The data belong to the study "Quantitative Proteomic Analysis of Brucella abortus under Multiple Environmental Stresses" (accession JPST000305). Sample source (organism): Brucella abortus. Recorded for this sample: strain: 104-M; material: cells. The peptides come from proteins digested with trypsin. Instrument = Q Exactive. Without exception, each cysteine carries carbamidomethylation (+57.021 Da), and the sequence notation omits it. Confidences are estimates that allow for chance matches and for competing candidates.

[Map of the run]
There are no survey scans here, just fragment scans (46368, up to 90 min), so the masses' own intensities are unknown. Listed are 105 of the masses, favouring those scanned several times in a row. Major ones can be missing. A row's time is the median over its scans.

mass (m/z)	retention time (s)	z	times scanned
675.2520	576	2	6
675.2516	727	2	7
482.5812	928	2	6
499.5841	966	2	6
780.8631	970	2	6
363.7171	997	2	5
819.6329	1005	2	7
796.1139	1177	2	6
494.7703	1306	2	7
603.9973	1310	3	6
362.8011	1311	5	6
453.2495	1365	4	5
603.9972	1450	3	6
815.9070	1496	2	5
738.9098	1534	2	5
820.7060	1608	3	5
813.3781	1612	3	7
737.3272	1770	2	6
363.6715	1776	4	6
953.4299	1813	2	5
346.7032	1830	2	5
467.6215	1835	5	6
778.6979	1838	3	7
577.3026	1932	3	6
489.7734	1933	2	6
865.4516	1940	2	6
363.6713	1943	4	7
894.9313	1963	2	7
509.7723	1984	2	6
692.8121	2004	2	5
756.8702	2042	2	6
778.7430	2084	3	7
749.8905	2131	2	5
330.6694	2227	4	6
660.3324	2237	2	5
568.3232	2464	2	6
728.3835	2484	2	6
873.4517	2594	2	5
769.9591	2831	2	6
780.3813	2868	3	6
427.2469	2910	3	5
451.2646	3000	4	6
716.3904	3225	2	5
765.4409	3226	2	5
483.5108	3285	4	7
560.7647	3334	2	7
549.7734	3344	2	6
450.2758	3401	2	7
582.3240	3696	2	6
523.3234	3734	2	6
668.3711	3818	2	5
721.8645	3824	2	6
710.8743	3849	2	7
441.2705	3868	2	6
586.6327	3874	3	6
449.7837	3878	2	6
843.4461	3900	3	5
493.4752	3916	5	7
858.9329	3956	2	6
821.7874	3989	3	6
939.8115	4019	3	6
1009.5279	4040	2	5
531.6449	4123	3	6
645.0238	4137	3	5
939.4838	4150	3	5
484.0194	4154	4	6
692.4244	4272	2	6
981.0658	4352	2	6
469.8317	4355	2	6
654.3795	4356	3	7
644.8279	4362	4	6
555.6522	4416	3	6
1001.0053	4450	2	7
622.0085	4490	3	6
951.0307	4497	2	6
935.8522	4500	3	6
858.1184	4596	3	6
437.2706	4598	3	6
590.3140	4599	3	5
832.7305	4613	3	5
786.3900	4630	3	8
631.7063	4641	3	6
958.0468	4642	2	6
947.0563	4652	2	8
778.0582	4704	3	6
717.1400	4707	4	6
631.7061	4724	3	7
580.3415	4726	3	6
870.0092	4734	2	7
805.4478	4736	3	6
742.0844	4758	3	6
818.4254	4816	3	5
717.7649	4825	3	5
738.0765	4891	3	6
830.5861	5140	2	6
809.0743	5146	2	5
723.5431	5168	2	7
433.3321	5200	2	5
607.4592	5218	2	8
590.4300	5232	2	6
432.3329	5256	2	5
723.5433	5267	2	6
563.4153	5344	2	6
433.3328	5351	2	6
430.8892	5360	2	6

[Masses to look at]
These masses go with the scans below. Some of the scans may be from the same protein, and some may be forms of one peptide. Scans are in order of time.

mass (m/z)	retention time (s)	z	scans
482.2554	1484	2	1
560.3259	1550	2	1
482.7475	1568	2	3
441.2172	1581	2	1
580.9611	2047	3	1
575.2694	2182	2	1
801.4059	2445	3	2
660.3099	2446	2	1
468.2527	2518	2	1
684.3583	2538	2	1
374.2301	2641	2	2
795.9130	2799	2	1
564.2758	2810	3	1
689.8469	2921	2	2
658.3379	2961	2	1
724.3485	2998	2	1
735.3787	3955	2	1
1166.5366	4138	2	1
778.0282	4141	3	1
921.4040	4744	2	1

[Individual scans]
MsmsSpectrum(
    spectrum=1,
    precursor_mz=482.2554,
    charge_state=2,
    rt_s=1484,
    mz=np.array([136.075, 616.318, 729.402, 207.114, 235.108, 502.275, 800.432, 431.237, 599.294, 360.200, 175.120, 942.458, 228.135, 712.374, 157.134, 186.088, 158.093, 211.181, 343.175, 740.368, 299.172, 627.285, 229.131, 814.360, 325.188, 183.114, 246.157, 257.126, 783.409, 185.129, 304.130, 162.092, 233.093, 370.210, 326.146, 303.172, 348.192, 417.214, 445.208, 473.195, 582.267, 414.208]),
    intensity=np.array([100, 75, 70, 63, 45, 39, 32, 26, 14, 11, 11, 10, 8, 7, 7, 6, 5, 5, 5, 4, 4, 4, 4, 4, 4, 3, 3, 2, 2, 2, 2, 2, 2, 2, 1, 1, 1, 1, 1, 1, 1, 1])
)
Fragment matches: 175.120 is y1 +R, 246.157 is y2 +A, 360.200 is y3 +N, 431.237 is y4 +A, 502.275 is y5 +A, 616.318 is y6 +N, 729.402 is y7 +L, 800.432 is y8 +A, 235.108 is b2 +YA, 348.192 is b3 +L, 158.093 is y1-NH3, 229.131 is y2-NH3, 343.175 is y3-NH3, 414.208 is y4-NH3, 599.294 is y6-NH3, 712.374 is y7-NH3, 783.409 is y8-NH3, 445.208 is b4-NH3, 207.114 is a2, 157.134 is internal AL-CO, 185.129 is internal AL, 186.088 is internal NA, 228.135 is internal LN, 257.126 is internal NAA, 299.172 is internal ALN, 370.210 is internal ALNA, 136.075 is imm. Y
Ranking: {"YALNAANAR": "confident"}

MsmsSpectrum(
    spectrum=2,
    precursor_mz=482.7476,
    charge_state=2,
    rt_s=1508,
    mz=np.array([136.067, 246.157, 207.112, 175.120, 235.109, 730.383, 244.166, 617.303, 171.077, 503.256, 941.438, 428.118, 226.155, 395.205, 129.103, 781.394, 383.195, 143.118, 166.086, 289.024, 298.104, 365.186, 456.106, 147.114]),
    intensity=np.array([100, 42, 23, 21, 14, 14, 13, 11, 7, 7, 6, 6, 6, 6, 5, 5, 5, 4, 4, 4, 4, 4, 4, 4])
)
Relative to scan 1, this peptide measures about 0.98 Da heavier. The peaks in common include scan 1's b2, y1 and y2. Shifted by that mass: that scan's y5 to 503.256, y6 to 617.303, y7 to 730.383.
Fragment matches: 175.120 is y1 +R, 246.157 is y2 +A, 503.256 is y5 +AAN[+0.9840], 617.303 is y6 +N, 730.383 is y7 +L, 235.109 is b2 +YA, 207.112 is a2
Ranking: {"YALNAAN[+0.9840]AR": "confident"}

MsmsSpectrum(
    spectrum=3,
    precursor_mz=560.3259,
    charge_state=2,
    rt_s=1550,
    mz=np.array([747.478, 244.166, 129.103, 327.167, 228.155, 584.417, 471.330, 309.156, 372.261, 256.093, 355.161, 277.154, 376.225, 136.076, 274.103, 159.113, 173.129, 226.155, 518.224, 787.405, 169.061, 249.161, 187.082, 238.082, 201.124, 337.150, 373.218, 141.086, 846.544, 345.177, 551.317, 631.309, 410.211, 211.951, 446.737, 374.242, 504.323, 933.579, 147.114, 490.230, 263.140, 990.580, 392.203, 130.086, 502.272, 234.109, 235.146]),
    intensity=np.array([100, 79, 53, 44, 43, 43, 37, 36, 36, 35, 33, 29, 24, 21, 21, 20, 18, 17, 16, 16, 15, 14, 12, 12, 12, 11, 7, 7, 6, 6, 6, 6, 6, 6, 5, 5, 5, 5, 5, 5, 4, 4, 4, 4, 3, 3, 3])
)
Fragment matches: 147.114 is y1 +K, 244.166 is y2 +P, 372.261 is y3 +K, 471.330 is y4 +V, 584.417 is y5 +I, 747.478 is y6 +Y, 374.242 is y6++, 846.544 is y7 +V, 933.579 is y8 +S, 274.103 is b3 +EGS, 129.103 is y1-H2O, 130.086 is y1-NH3, 226.155 is y2-H2O, 169.061 is b2-H2O, 256.093 is b3-H2O, 355.161 is b4-H2O, 518.224 is b5-H2O, 631.309 is b6-H2O, 551.317 is prec-H2O++, 235.146 is internal VY-CO, 249.161 is internal YI-CO, 263.140 is internal VY, 277.154 is internal YI, 376.225 is internal VYI, 504.323 is internal YIVK, 136.076 is imm. Y
Ranking: {"EGSVYIVKPK": "confident"}

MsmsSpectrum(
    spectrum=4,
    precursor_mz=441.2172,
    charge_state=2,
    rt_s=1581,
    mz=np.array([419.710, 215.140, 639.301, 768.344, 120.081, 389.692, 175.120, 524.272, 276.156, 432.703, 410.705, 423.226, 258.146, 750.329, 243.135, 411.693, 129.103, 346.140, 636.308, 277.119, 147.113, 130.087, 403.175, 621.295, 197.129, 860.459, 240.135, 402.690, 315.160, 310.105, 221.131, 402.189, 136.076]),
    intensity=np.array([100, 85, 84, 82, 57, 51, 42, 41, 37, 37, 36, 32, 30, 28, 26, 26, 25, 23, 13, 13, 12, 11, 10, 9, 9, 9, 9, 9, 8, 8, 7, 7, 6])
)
Fragment matches: 147.113 is y1 +K, 276.156 is y2 +E, 423.226 is y3 +F, 524.272 is y4 +T, 639.301 is y5 +D, 768.344 is y6 +E, 243.135 is b2 +LE, 129.103 is y1-H2O, 130.087 is y1-NH3, 258.146 is y2-H2O, 621.295 is y5-H2O, 750.329 is y6-H2O, 215.140 is a2, 432.703 is prec-NH3++, 277.119 is internal FE, 120.081 is imm. F
Ranking: {"LEDTFEK": "confident"}

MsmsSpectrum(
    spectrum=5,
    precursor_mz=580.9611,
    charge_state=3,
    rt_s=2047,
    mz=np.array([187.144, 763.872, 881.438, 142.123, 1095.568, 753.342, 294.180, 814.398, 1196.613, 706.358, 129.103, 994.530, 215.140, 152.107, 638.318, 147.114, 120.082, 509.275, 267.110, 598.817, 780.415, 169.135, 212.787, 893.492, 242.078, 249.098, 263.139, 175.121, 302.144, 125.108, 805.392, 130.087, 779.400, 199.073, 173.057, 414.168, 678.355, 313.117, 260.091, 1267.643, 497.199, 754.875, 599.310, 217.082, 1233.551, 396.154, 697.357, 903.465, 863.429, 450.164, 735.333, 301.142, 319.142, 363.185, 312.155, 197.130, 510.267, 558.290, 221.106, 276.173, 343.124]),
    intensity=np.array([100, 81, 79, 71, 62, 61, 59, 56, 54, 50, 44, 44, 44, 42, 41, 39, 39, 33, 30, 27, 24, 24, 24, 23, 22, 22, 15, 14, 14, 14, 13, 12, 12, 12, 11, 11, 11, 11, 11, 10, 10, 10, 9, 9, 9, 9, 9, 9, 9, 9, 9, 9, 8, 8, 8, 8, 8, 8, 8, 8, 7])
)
Fragment matches: 147.114 is y1 +K, 294.180 is y2 +F, 509.275 is y4 +SQ, 638.318 is y5 +E, 753.342 is y6 +D, 881.438 is y7 +K, 994.530 is y8 +L, 1095.568 is y9 +T, 1196.613 is y10 +T, 598.817 is y10++, 1267.643 is y11 +A, 706.358 is y13++ +GS, 763.872 is y14++ +D, 814.398 is y15++ +T, 215.140 is b2 +LT, 129.103 is y1-H2O, 130.087 is y1-NH3, 276.173 is y2-H2O, 735.333 is y6-H2O, 863.429 is y7-H2O, 697.357 is y13-H2O++, 754.875 is y14-H2O++, 805.392 is y15-H2O++, 197.130 is b2-H2O, 312.155 is b3-H2O, 187.144 is a2, 173.057 is internal DG, 199.073 is internal TD-H2O, 217.082 is internal TD, 120.082 is imm. F
Ranking: {"LTDGSATTLKDESQFK": "confident"}

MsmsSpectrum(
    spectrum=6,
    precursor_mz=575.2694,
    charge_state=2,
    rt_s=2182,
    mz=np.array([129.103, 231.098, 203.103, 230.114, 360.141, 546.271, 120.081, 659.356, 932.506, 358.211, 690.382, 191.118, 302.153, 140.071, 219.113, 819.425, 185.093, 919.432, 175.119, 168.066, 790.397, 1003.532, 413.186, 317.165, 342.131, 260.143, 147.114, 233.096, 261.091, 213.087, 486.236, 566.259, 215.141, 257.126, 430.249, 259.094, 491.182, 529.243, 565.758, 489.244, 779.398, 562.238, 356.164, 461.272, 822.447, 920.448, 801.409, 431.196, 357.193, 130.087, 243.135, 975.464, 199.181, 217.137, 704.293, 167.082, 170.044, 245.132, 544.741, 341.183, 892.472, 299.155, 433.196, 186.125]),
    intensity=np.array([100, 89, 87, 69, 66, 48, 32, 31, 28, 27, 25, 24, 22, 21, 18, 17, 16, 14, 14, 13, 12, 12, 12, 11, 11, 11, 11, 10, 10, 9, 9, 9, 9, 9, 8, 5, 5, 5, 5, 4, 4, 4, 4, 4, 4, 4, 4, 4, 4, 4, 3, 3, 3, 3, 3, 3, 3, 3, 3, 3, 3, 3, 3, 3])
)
Fragment matches: 230.114 is y2 +PN, 358.211 is y3 +K, 546.271 is y5 +GM, 659.356 is y6 +L, 790.397 is y7 +M, 919.432 is y8 +E, 231.098 is b2 +TE, 360.141 is b3 +E, 491.182 is b4 +M, 341.183 is y3-NH3, 529.243 is y5-NH3, 213.087 is b2-H2O, 342.131 is b3-H2O, 203.103 is a2, 566.259 is prec-H2O++, 217.137 is internal ML-CO, 233.096 is internal EM-CO, 245.132 is internal ML, 259.094 is internal EE, 260.143 is internal MK, 261.091 is internal EM, 302.153 is internal MLG, 317.165 is internal GMK, 357.193 is internal MKP, 430.249 is internal LGMK, 431.196 is internal EMLG, 433.196 is internal MLGM
Ranking: {"TEEMLGMKPN": "confident"}

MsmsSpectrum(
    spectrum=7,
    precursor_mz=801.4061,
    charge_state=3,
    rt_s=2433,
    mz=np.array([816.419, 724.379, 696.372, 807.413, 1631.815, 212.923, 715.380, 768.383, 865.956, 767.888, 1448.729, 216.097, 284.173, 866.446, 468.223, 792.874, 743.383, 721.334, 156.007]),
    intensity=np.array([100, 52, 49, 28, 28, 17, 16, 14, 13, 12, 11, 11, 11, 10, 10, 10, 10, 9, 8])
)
Fragment matches: 284.173 is y2 +HK, 724.379 is y13++, 767.888 is y14++ +S, 1631.815 is y15 +P, 816.419 is y15++, 865.956 is y16++ +V, 715.380 is y13-H2O++, 807.413 is y15-H2O++, 468.223 is b6-H2O, 216.097 is internal NT, 768.383 is y14++ isotope
Ranking: {"AGANTAWVPSPTAATLHATHYHK": "possible"}

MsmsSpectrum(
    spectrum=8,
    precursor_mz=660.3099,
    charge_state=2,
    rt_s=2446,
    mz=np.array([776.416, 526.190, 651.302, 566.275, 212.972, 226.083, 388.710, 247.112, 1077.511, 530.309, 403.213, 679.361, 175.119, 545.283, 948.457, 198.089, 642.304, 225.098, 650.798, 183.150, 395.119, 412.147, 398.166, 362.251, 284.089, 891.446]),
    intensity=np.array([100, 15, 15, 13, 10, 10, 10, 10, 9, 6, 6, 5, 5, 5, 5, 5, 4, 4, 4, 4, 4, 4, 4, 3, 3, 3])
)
Fragment matches: 247.112 is y2 +PM, 403.213 is y3 +R, 566.275 is y4 +Y, 679.361 is y5 +L, 776.416 is y6 +P, 388.710 is y6++, 891.446 is y7 +D, 948.457 is y8 +G, 1077.511 is y9 +E, 225.098 is b2-H2O, 226.083 is b2-NH3, 412.147 is b4-NH3, 526.190 is b5-H2O, 651.302 is prec-H2O++, 530.309 is internal PLYR
Ranking: {"QNEGDPLYRPM": "confident"}

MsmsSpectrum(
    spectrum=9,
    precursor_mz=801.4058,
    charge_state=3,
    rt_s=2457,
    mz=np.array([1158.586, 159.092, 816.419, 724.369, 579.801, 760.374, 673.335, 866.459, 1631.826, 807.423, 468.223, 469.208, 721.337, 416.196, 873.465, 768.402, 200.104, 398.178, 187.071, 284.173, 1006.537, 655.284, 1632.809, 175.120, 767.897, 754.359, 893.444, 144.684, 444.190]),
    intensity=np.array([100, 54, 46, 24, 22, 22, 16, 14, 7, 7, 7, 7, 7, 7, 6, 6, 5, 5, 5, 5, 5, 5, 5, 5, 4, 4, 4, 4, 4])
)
Fragment matches: 284.173 is y2 +HK, 893.444 is y7, 1006.537 is y8 +L, 724.369 is y13++, 767.897 is y14++ +S, 1631.826 is y15 +P, 816.419 is y15++, 200.104 is b3 +AGA, 807.423 is y15-H2O++, 468.223 is b6-H2O, 469.208 is b6-NH3, 655.284 is b7-NH3, 754.359 is b8-NH3, 159.092 is imm. W, 768.402 is y14++ isotope
Ranking: {"AGANTAWVPSPTAATLHATHYHK": "probable"}

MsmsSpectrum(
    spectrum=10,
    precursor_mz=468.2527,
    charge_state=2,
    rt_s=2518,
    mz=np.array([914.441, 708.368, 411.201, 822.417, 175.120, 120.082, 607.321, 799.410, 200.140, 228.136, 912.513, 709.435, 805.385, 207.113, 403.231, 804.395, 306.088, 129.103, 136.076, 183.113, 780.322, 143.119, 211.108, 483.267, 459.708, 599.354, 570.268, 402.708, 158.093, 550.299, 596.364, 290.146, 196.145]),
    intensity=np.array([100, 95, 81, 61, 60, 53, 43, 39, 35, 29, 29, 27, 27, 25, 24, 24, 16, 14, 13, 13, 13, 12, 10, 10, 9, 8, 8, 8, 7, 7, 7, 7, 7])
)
Fragment matches: 175.120 is y1 +R, 290.146 is y2 +D, 403.231 is y3 +L, 550.299 is y4 +F, 607.321 is y5 +G, 708.368 is y6 +T, 822.417 is y7 +N, 228.136 is b2 +IN, 158.093 is y1-NH3, 804.395 is y7-H2O, 805.385 is y7-NH3, 402.708 is y7-H2O++, 211.108 is b2-NH3, 200.140 is a2, 120.082 is imm. F
Ranking: {"INTGFLDR": "confident"}

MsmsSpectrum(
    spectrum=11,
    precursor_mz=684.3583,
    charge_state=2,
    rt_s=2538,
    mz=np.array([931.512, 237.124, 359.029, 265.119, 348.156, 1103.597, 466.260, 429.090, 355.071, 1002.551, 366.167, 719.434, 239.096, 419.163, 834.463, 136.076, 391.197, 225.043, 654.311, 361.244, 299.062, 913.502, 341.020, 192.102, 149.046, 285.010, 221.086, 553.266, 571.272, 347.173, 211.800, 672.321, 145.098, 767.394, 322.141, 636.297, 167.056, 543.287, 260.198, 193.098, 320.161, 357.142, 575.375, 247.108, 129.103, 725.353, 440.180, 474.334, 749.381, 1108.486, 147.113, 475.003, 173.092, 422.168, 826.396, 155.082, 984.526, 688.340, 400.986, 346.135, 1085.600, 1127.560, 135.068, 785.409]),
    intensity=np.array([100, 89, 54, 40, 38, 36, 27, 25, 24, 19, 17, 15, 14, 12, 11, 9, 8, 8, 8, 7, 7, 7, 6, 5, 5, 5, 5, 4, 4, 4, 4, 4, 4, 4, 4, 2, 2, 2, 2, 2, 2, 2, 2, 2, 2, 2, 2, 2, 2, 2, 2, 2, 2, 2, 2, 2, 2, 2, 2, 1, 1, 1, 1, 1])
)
Fragment matches: 147.113 is y1 +K, 260.198 is y2 +L, 361.244 is y3 +T, 474.334 is y4 +L, 575.375 is y5 +T, 719.434 is y7 +GS, 834.463 is y8 +D, 931.512 is y9 +P, 466.260 is y9++, 1002.551 is y10 +A, 1103.597 is y11 +T, 265.119 is b2 +TY, 366.167 is b3 +T, 129.103 is y1-H2O, 913.502 is y9-H2O, 247.108 is b2-H2O, 348.156 is b3-H2O, 237.124 is a2, 145.098 is internal TA-CO, 155.082 is internal TA-H2O, 173.092 is internal TA, 357.142 is internal PDGS, 571.272 is internal PDGSTL, 136.076 is imm. Y
Ranking: {"TYTAPDGSTLTLK": "confident"}

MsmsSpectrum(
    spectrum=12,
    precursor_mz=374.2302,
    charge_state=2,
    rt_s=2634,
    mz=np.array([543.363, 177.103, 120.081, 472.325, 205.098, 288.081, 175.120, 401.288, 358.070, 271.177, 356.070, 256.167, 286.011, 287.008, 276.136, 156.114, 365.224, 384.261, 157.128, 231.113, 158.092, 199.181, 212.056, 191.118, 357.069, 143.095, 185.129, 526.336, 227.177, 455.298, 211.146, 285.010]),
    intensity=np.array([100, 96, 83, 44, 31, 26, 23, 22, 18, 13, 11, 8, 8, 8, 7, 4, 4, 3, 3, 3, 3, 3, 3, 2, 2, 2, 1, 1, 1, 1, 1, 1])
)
Fragment matches: 175.120 is y1 +R, 401.288 is y3 +II, 472.325 is y4 +A, 543.363 is y5 +A, 205.098 is b2 +GF, 276.136 is b3 +A, 158.092 is y1-NH3, 271.177 is y2-NH3, 384.261 is y3-NH3, 455.298 is y4-NH3, 526.336 is y5-NH3, 177.103 is a2, 365.224 is prec-H2O++, 185.129 is internal AI, 199.181 is internal II-CO, 227.177 is internal II, 256.167 is internal AAI, 120.081 is imm. F
Ranking: {"GFAAIIR": "confident"}

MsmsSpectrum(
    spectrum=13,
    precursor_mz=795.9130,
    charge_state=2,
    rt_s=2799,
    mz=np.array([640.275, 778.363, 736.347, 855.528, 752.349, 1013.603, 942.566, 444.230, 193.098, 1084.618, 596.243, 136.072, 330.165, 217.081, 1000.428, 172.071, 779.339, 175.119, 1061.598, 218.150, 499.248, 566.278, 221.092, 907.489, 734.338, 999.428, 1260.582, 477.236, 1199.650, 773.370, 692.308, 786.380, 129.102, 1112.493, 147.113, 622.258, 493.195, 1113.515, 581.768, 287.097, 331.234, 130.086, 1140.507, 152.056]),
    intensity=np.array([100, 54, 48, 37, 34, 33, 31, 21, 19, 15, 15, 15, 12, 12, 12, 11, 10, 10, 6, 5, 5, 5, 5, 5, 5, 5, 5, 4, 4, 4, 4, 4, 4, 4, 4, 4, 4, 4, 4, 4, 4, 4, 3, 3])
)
Fragment matches: 147.113 is y1 +K, 218.150 is y2 +A, 331.234 is y3 +L, 855.528 is y8, 942.566 is y9 +S, 1013.603 is y10 +A, 1199.650 is y12 +DA, 221.092 is b2 +GY, 1260.582 is b13, 129.102 is y1-H2O, 130.086 is y1-NH3, 193.098 is a2, 287.097 is internal NGD
Ranking: {"GYNGDAASPTNVLLAK": "confident"}

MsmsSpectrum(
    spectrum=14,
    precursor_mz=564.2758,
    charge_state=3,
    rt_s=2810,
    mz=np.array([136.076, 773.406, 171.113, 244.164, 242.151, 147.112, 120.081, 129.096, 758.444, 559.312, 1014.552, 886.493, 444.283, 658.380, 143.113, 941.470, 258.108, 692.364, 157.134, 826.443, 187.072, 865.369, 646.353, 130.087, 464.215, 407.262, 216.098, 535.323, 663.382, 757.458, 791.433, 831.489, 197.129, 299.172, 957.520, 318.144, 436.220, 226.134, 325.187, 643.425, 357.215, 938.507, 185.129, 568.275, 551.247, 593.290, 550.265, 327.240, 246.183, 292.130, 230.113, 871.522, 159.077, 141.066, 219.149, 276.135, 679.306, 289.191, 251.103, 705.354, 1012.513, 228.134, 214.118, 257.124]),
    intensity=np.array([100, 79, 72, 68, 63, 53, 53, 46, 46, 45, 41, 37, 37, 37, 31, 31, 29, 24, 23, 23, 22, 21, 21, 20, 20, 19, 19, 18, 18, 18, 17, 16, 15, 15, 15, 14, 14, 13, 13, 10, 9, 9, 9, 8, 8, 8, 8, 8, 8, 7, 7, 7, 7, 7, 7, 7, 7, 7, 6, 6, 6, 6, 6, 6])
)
Fragment matches: 147.112 is y1 +K, 407.262 is y3 +FL, 535.323 is y4 +Q, 663.382 is y5 +Q, 826.443 is y6 +Y, 941.470 is y7 +D, 1012.513 is y8 +A, 464.215 is b4, 551.247 is b5 +S, 679.306 is b6 +Q, 865.369 is b8 +AD, 130.087 is y1-NH3, 646.353 is y5-NH3, 436.220 is a4, 120.081 is imm. F, 136.076 is imm. Y
Ranking: {"DKGYSQADYQQFLK": "confident"}

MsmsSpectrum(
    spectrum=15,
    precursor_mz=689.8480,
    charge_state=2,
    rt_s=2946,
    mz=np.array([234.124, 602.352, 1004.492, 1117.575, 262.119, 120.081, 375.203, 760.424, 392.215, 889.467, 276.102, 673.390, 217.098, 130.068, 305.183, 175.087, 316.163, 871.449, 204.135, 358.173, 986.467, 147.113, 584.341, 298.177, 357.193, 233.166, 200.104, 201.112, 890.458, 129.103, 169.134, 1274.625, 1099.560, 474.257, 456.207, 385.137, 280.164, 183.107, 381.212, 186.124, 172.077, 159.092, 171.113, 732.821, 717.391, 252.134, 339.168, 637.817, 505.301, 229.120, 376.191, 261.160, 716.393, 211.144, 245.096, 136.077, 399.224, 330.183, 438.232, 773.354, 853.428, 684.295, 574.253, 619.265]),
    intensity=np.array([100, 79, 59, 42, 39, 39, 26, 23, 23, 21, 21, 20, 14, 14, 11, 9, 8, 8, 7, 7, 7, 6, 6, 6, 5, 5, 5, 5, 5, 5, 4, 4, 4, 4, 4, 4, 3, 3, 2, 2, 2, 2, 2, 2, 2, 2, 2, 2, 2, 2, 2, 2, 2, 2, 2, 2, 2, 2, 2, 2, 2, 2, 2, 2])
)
Fragment matches: 147.113 is y1 +K, 204.135 is y2 +G, 305.183 is y3 +T, 392.215 is y4 +S, 505.301 is y5 +L, 602.352 is y6 +P, 673.390 is y7 +A, 760.424 is y8 +S, 889.467 is y9 +E, 1004.492 is y10 +D, 1117.575 is y11 +L, 262.119 is b2 +NF, 375.203 is b3 +L, 129.103 is y1-H2O, 186.124 is y2-H2O, 584.341 is y6-H2O, 871.449 is y9-H2O, 1099.560 is y11-H2O, 357.193 is b3-H2O, 358.173 is b3-NH3, 234.124 is a2, 211.144 is internal PL, 229.120 is internal LD, 233.166 is internal FL-CO, 261.160 is internal FL, 298.177 is internal PLS, 376.191 is internal FLD, 399.224 is internal PLST, 120.081 is imm. F
Ranking: {"NFLDESAPLSTGK": "confident"}

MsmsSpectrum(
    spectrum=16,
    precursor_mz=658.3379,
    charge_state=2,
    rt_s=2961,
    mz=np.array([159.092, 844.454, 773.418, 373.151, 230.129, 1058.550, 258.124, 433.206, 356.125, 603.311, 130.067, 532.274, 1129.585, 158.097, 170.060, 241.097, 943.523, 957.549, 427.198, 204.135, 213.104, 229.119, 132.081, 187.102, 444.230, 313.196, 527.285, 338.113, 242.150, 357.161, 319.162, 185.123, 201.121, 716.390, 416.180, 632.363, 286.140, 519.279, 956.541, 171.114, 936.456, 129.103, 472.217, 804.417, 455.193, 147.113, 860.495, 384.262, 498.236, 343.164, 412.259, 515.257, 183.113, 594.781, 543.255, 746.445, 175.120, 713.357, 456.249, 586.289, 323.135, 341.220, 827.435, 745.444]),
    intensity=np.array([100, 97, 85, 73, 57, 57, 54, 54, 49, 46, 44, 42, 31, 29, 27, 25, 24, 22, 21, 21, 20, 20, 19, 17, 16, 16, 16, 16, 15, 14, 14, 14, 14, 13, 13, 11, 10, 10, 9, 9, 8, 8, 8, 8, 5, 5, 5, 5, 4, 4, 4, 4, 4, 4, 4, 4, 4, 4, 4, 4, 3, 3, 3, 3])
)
Fragment matches: 147.113 is y1 +K, 204.135 is y2 +G, 319.162 is y3 +D, 433.206 is y4 +N, 532.274 is y5 +V, 603.311 is y6 +A, 716.390 is y7 +L, 773.418 is y8 +G, 844.454 is y9 +A, 943.523 is y10 +V, 1058.550 is y11 +D, 1129.585 is y12 +A, 258.124 is b2 +WA, 373.151 is b3 +D, 472.217 is b4 +V, 543.255 is b5 +A, 713.357 is b7 +GL, 129.103 is y1-H2O, 416.180 is y4-NH3, 586.289 is y6-NH3, 827.435 is y9-NH3, 230.129 is a2, 171.114 is internal VA, 242.150 is internal AGL, 286.140 is internal ADV, 341.220 is internal VAGL, 343.164 is internal DVAG, 159.092 is imm. W
Ranking: {"WADVAGLAVNDGK": "confident"}
Probably mixed in: LDEPNLLTEAAK (2+, m/z 657.35): 229.119 is b2, 519.279 is y5, 632.363 is y6, 745.444 is y7, 956.541 is y9

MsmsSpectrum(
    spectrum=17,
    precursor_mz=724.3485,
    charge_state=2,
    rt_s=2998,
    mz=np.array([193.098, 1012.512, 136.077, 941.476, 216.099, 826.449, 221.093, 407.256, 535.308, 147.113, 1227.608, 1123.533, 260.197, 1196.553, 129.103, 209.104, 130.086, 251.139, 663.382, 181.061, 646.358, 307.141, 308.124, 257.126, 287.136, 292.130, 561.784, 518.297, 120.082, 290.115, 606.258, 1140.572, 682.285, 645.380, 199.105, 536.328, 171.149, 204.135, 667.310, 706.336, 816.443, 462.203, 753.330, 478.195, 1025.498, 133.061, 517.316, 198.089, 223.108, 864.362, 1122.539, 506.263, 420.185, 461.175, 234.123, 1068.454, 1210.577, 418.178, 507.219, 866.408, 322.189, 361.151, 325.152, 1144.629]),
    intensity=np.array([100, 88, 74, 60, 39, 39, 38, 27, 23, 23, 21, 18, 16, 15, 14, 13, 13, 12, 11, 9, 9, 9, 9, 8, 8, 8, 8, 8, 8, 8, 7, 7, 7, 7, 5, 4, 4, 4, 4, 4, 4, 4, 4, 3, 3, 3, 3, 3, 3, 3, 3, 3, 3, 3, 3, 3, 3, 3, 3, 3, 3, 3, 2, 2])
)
Relative to scan 14, the neutral mass is about 243.12 Da lighter. Shared peaks include that scan's y1, y5, y6, y7 and y8. Moved by the same mass: that scan's b4 to 221.093 (b2 here), b5 to 308.124 (b3 here).
Fragment matches: 147.113 is y1 +K, 260.197 is y2 +L, 663.382 is y5 +QQF, 826.449 is y6 +Y, 941.476 is y7 +D, 1012.512 is y8 +A, 1140.572 is y9 +Q, 1227.608 is y10 +S, 221.093 is b2 +GY, 308.124 is b3 +S, 507.219 is b5 +QA, 129.103 is y1-H2O, 130.086 is y1-NH3, 517.316 is y4-H2O, 518.297 is y4-NH3, 646.358 is y5-NH3, 561.784 is y9-H2O++, 1210.577 is y10-NH3, 290.115 is b3-H2O, 193.098 is a2, 198.089 is internal SQ-H2O, 216.099 is internal SQ, 257.126 is internal QQ, 287.136 is internal SQA, 292.130 is internal YQ, 478.195 is internal QADY, 120.082 is imm. F, 136.077 is imm. Y
Ranking: {"GYSQADYQQFLK": "confident"}

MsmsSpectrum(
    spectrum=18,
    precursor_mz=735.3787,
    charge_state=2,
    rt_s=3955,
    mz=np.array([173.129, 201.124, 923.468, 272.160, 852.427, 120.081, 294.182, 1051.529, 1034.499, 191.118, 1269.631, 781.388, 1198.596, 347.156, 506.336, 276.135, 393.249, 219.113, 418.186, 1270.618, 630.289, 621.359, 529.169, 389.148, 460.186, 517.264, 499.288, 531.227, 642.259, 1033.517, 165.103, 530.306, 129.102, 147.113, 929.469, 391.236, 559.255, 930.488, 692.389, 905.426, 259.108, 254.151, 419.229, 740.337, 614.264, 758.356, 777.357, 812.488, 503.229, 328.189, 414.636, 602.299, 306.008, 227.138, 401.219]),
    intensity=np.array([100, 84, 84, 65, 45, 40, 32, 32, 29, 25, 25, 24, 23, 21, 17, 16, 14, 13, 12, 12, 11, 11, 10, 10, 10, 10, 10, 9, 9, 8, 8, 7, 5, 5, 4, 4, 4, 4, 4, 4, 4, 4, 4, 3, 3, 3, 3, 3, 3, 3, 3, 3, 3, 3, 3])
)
Fragment matches: 147.113 is y1 +K, 294.182 is y2 +F, 393.249 is y3 +V, 506.336 is y4 +L, 621.359 is y5 +D, 781.388 is y6 +C, 852.427 is y7 +A, 923.468 is y8 +A, 1051.529 is y9 +Q, 1198.596 is y10 +F, 1269.631 is y11 +A, 201.124 is b2 +SI, 272.160 is b3 +A, 419.229 is b4 +F, 129.102 is y1-H2O, 1033.517 is y9-H2O, 1034.499 is y9-NH3, 517.264 is y9-H2O++, 254.151 is b3-H2O, 401.219 is b4-H2O, 173.129 is a2, 391.236 is a4, 191.118 is internal AF-CO, 219.113 is internal AF, 276.135 is internal FQ, 328.189 is internal DLV, 389.148 is internal CDL, 460.186 is internal ACDL, 120.081 is imm. F
Ranking: {"SIAFQAACDLVFK": "confident"}

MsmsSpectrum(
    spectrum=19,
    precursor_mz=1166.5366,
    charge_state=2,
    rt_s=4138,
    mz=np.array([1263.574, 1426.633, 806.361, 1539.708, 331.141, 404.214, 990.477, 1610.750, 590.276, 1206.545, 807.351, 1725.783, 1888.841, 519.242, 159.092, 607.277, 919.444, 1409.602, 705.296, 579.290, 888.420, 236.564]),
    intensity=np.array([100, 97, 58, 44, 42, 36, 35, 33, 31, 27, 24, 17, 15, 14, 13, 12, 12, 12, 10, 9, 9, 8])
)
Fragment matches: 404.214 is y4, 519.242 is y5 +D, 590.276 is y6 +A, 806.361 is y8 +SE, 919.444 is y9 +I, 990.477 is y10 +A, 1206.545 is y12 +TD, 1263.574 is y13 +G, 1426.633 is y14 +Y, 1539.708 is y15 +L, 1610.750 is y16 +A, 1725.783 is y17 +D, 1888.841 is y18 +Y, 331.141 is b3 +WGS, 607.277 is b5 +LY, 1409.602 is y14-NH3, 705.296 is y14-NH3++, 888.420 is b8-H2O, 579.290 is a5, 159.092 is imm. W
Ranking: {"WGSLYDALYGTDAISEADGAEK": "confident"}

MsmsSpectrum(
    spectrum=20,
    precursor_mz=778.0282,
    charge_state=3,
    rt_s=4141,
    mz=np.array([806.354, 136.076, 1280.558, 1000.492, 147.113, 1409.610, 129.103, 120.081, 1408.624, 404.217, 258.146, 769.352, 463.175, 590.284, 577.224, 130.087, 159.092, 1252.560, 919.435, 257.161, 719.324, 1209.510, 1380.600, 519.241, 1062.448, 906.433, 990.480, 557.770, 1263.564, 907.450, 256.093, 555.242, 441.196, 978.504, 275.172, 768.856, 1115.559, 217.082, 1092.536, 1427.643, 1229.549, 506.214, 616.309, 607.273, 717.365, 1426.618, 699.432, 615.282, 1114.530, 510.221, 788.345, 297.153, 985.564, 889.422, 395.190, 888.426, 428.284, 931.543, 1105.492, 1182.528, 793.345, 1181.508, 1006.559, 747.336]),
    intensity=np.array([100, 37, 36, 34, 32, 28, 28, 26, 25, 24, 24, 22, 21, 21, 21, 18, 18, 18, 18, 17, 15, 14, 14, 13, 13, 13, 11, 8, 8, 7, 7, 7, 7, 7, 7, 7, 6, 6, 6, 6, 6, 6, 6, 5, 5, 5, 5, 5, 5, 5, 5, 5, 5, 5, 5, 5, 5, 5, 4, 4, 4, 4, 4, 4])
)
The same neutral mass as scan 19, in a different charge state and at about the same time. Recurring here: scan 19's y4, y5, y6, y8, y9, y10, y13 and y14.
Fragment matches: 147.113 is y1 +K, 404.217 is y4 +GAE, 519.241 is y5 +D, 590.284 is y6 +A, 719.324 is y7 +E, 806.354 is y8 +S, 919.435 is y9 +I, 990.480 is y10 +A, 1105.492 is y11 +D, 1263.564 is y13 +GT, 1426.618 is y14 +Y, 793.345 is b7, 906.433 is b8 +L, 129.103 is y1-H2O, 130.087 is y1-NH3, 258.146 is y2-H2O, 788.345 is y8-H2O, 1408.624 is y14-H2O, 1409.610 is y14-NH3, 888.426 is b8-H2O, 217.082 is internal TD, 136.076 is imm. Y, 159.092 is imm. W, 889.422 is b8-H2O isotope
Ranking: {"WGSLYDALYGTDAISEADGAEK": "confident"}

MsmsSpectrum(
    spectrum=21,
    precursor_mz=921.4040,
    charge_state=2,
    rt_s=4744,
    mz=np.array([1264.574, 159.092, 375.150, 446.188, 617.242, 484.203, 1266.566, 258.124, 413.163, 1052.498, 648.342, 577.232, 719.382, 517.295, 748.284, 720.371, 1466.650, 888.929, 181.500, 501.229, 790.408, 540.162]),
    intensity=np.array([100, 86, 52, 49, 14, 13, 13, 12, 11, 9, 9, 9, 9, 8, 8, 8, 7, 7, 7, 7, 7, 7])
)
Fragment matches: 517.295 is y4, 648.342 is y5 +M, 719.382 is y6 +A, 790.408 is y7 +A, 1052.498 is y9 +MM, 1264.574 is y11 +PD, 1466.650 is y13 +AM, 375.150 is b3 +GMW, 446.188 is b4 +A, 577.232 is b5 +M, 258.124 is internal WA, 617.242 is internal PDMMAA, 159.092 is imm. W
Ranking: {"GMWAMPDMMAAMLEQK at M+1": "confident"}

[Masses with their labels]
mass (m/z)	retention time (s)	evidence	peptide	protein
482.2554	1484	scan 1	YALNAANAR	glcB
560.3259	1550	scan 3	EGSVYIVKPK	glcB
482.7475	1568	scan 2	YALNAAN[+0.9840]AR	glcB
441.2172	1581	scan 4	LEDTFEK	glcB
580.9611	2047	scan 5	LTDGSATTLKDESQFK	glcB
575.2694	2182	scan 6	TEEMLGMKPN	glcB
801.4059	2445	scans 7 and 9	AGANTAWVPSPTAATLHATHYHK	glcB
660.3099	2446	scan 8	QNEGDPLYRPM	glcB
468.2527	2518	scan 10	INTGFLDR	glcB
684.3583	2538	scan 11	TYTAPDGSTLTLK	glcB
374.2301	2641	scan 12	GFAAIIR	glcB
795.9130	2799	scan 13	GYNGDAASPTNVLLAK	glcB
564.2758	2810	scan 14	DKGYSQADYQQFLK	glcB
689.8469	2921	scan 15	NFLDESAPLSTGK	glcB
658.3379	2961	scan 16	WADVAGLAVNDGK	glcB
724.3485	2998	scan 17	GYSQADYQQFLK	glcB
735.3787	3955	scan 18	SIAFQAACDLVFK	glcB
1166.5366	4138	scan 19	WGSLYDALYGTDAISEADGAEK	glcB
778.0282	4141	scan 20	WGSLYDALYGTDAISEADGAEK	glcB
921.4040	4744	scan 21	GMWAMPDMMAAMLEQK at M+1	glcB

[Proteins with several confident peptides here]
- Scans 1, 2, 3, 4, 5, 6, 8, 9, 10, 11, 12, 13, 14, 15, 16, 17, 18, 19, 20 and 21: 18 peptides of Malate synthase G (glcB, Q57BM8). These scans cover residues 43-49, 78-91, 131-161, 179-204, 209-240, 305-311, 325-337, 393-402, 419-428, 459-466, 517-532, 538-560, 675-685 and 692-704 of its 728 residues. Scan 7 may belong here too.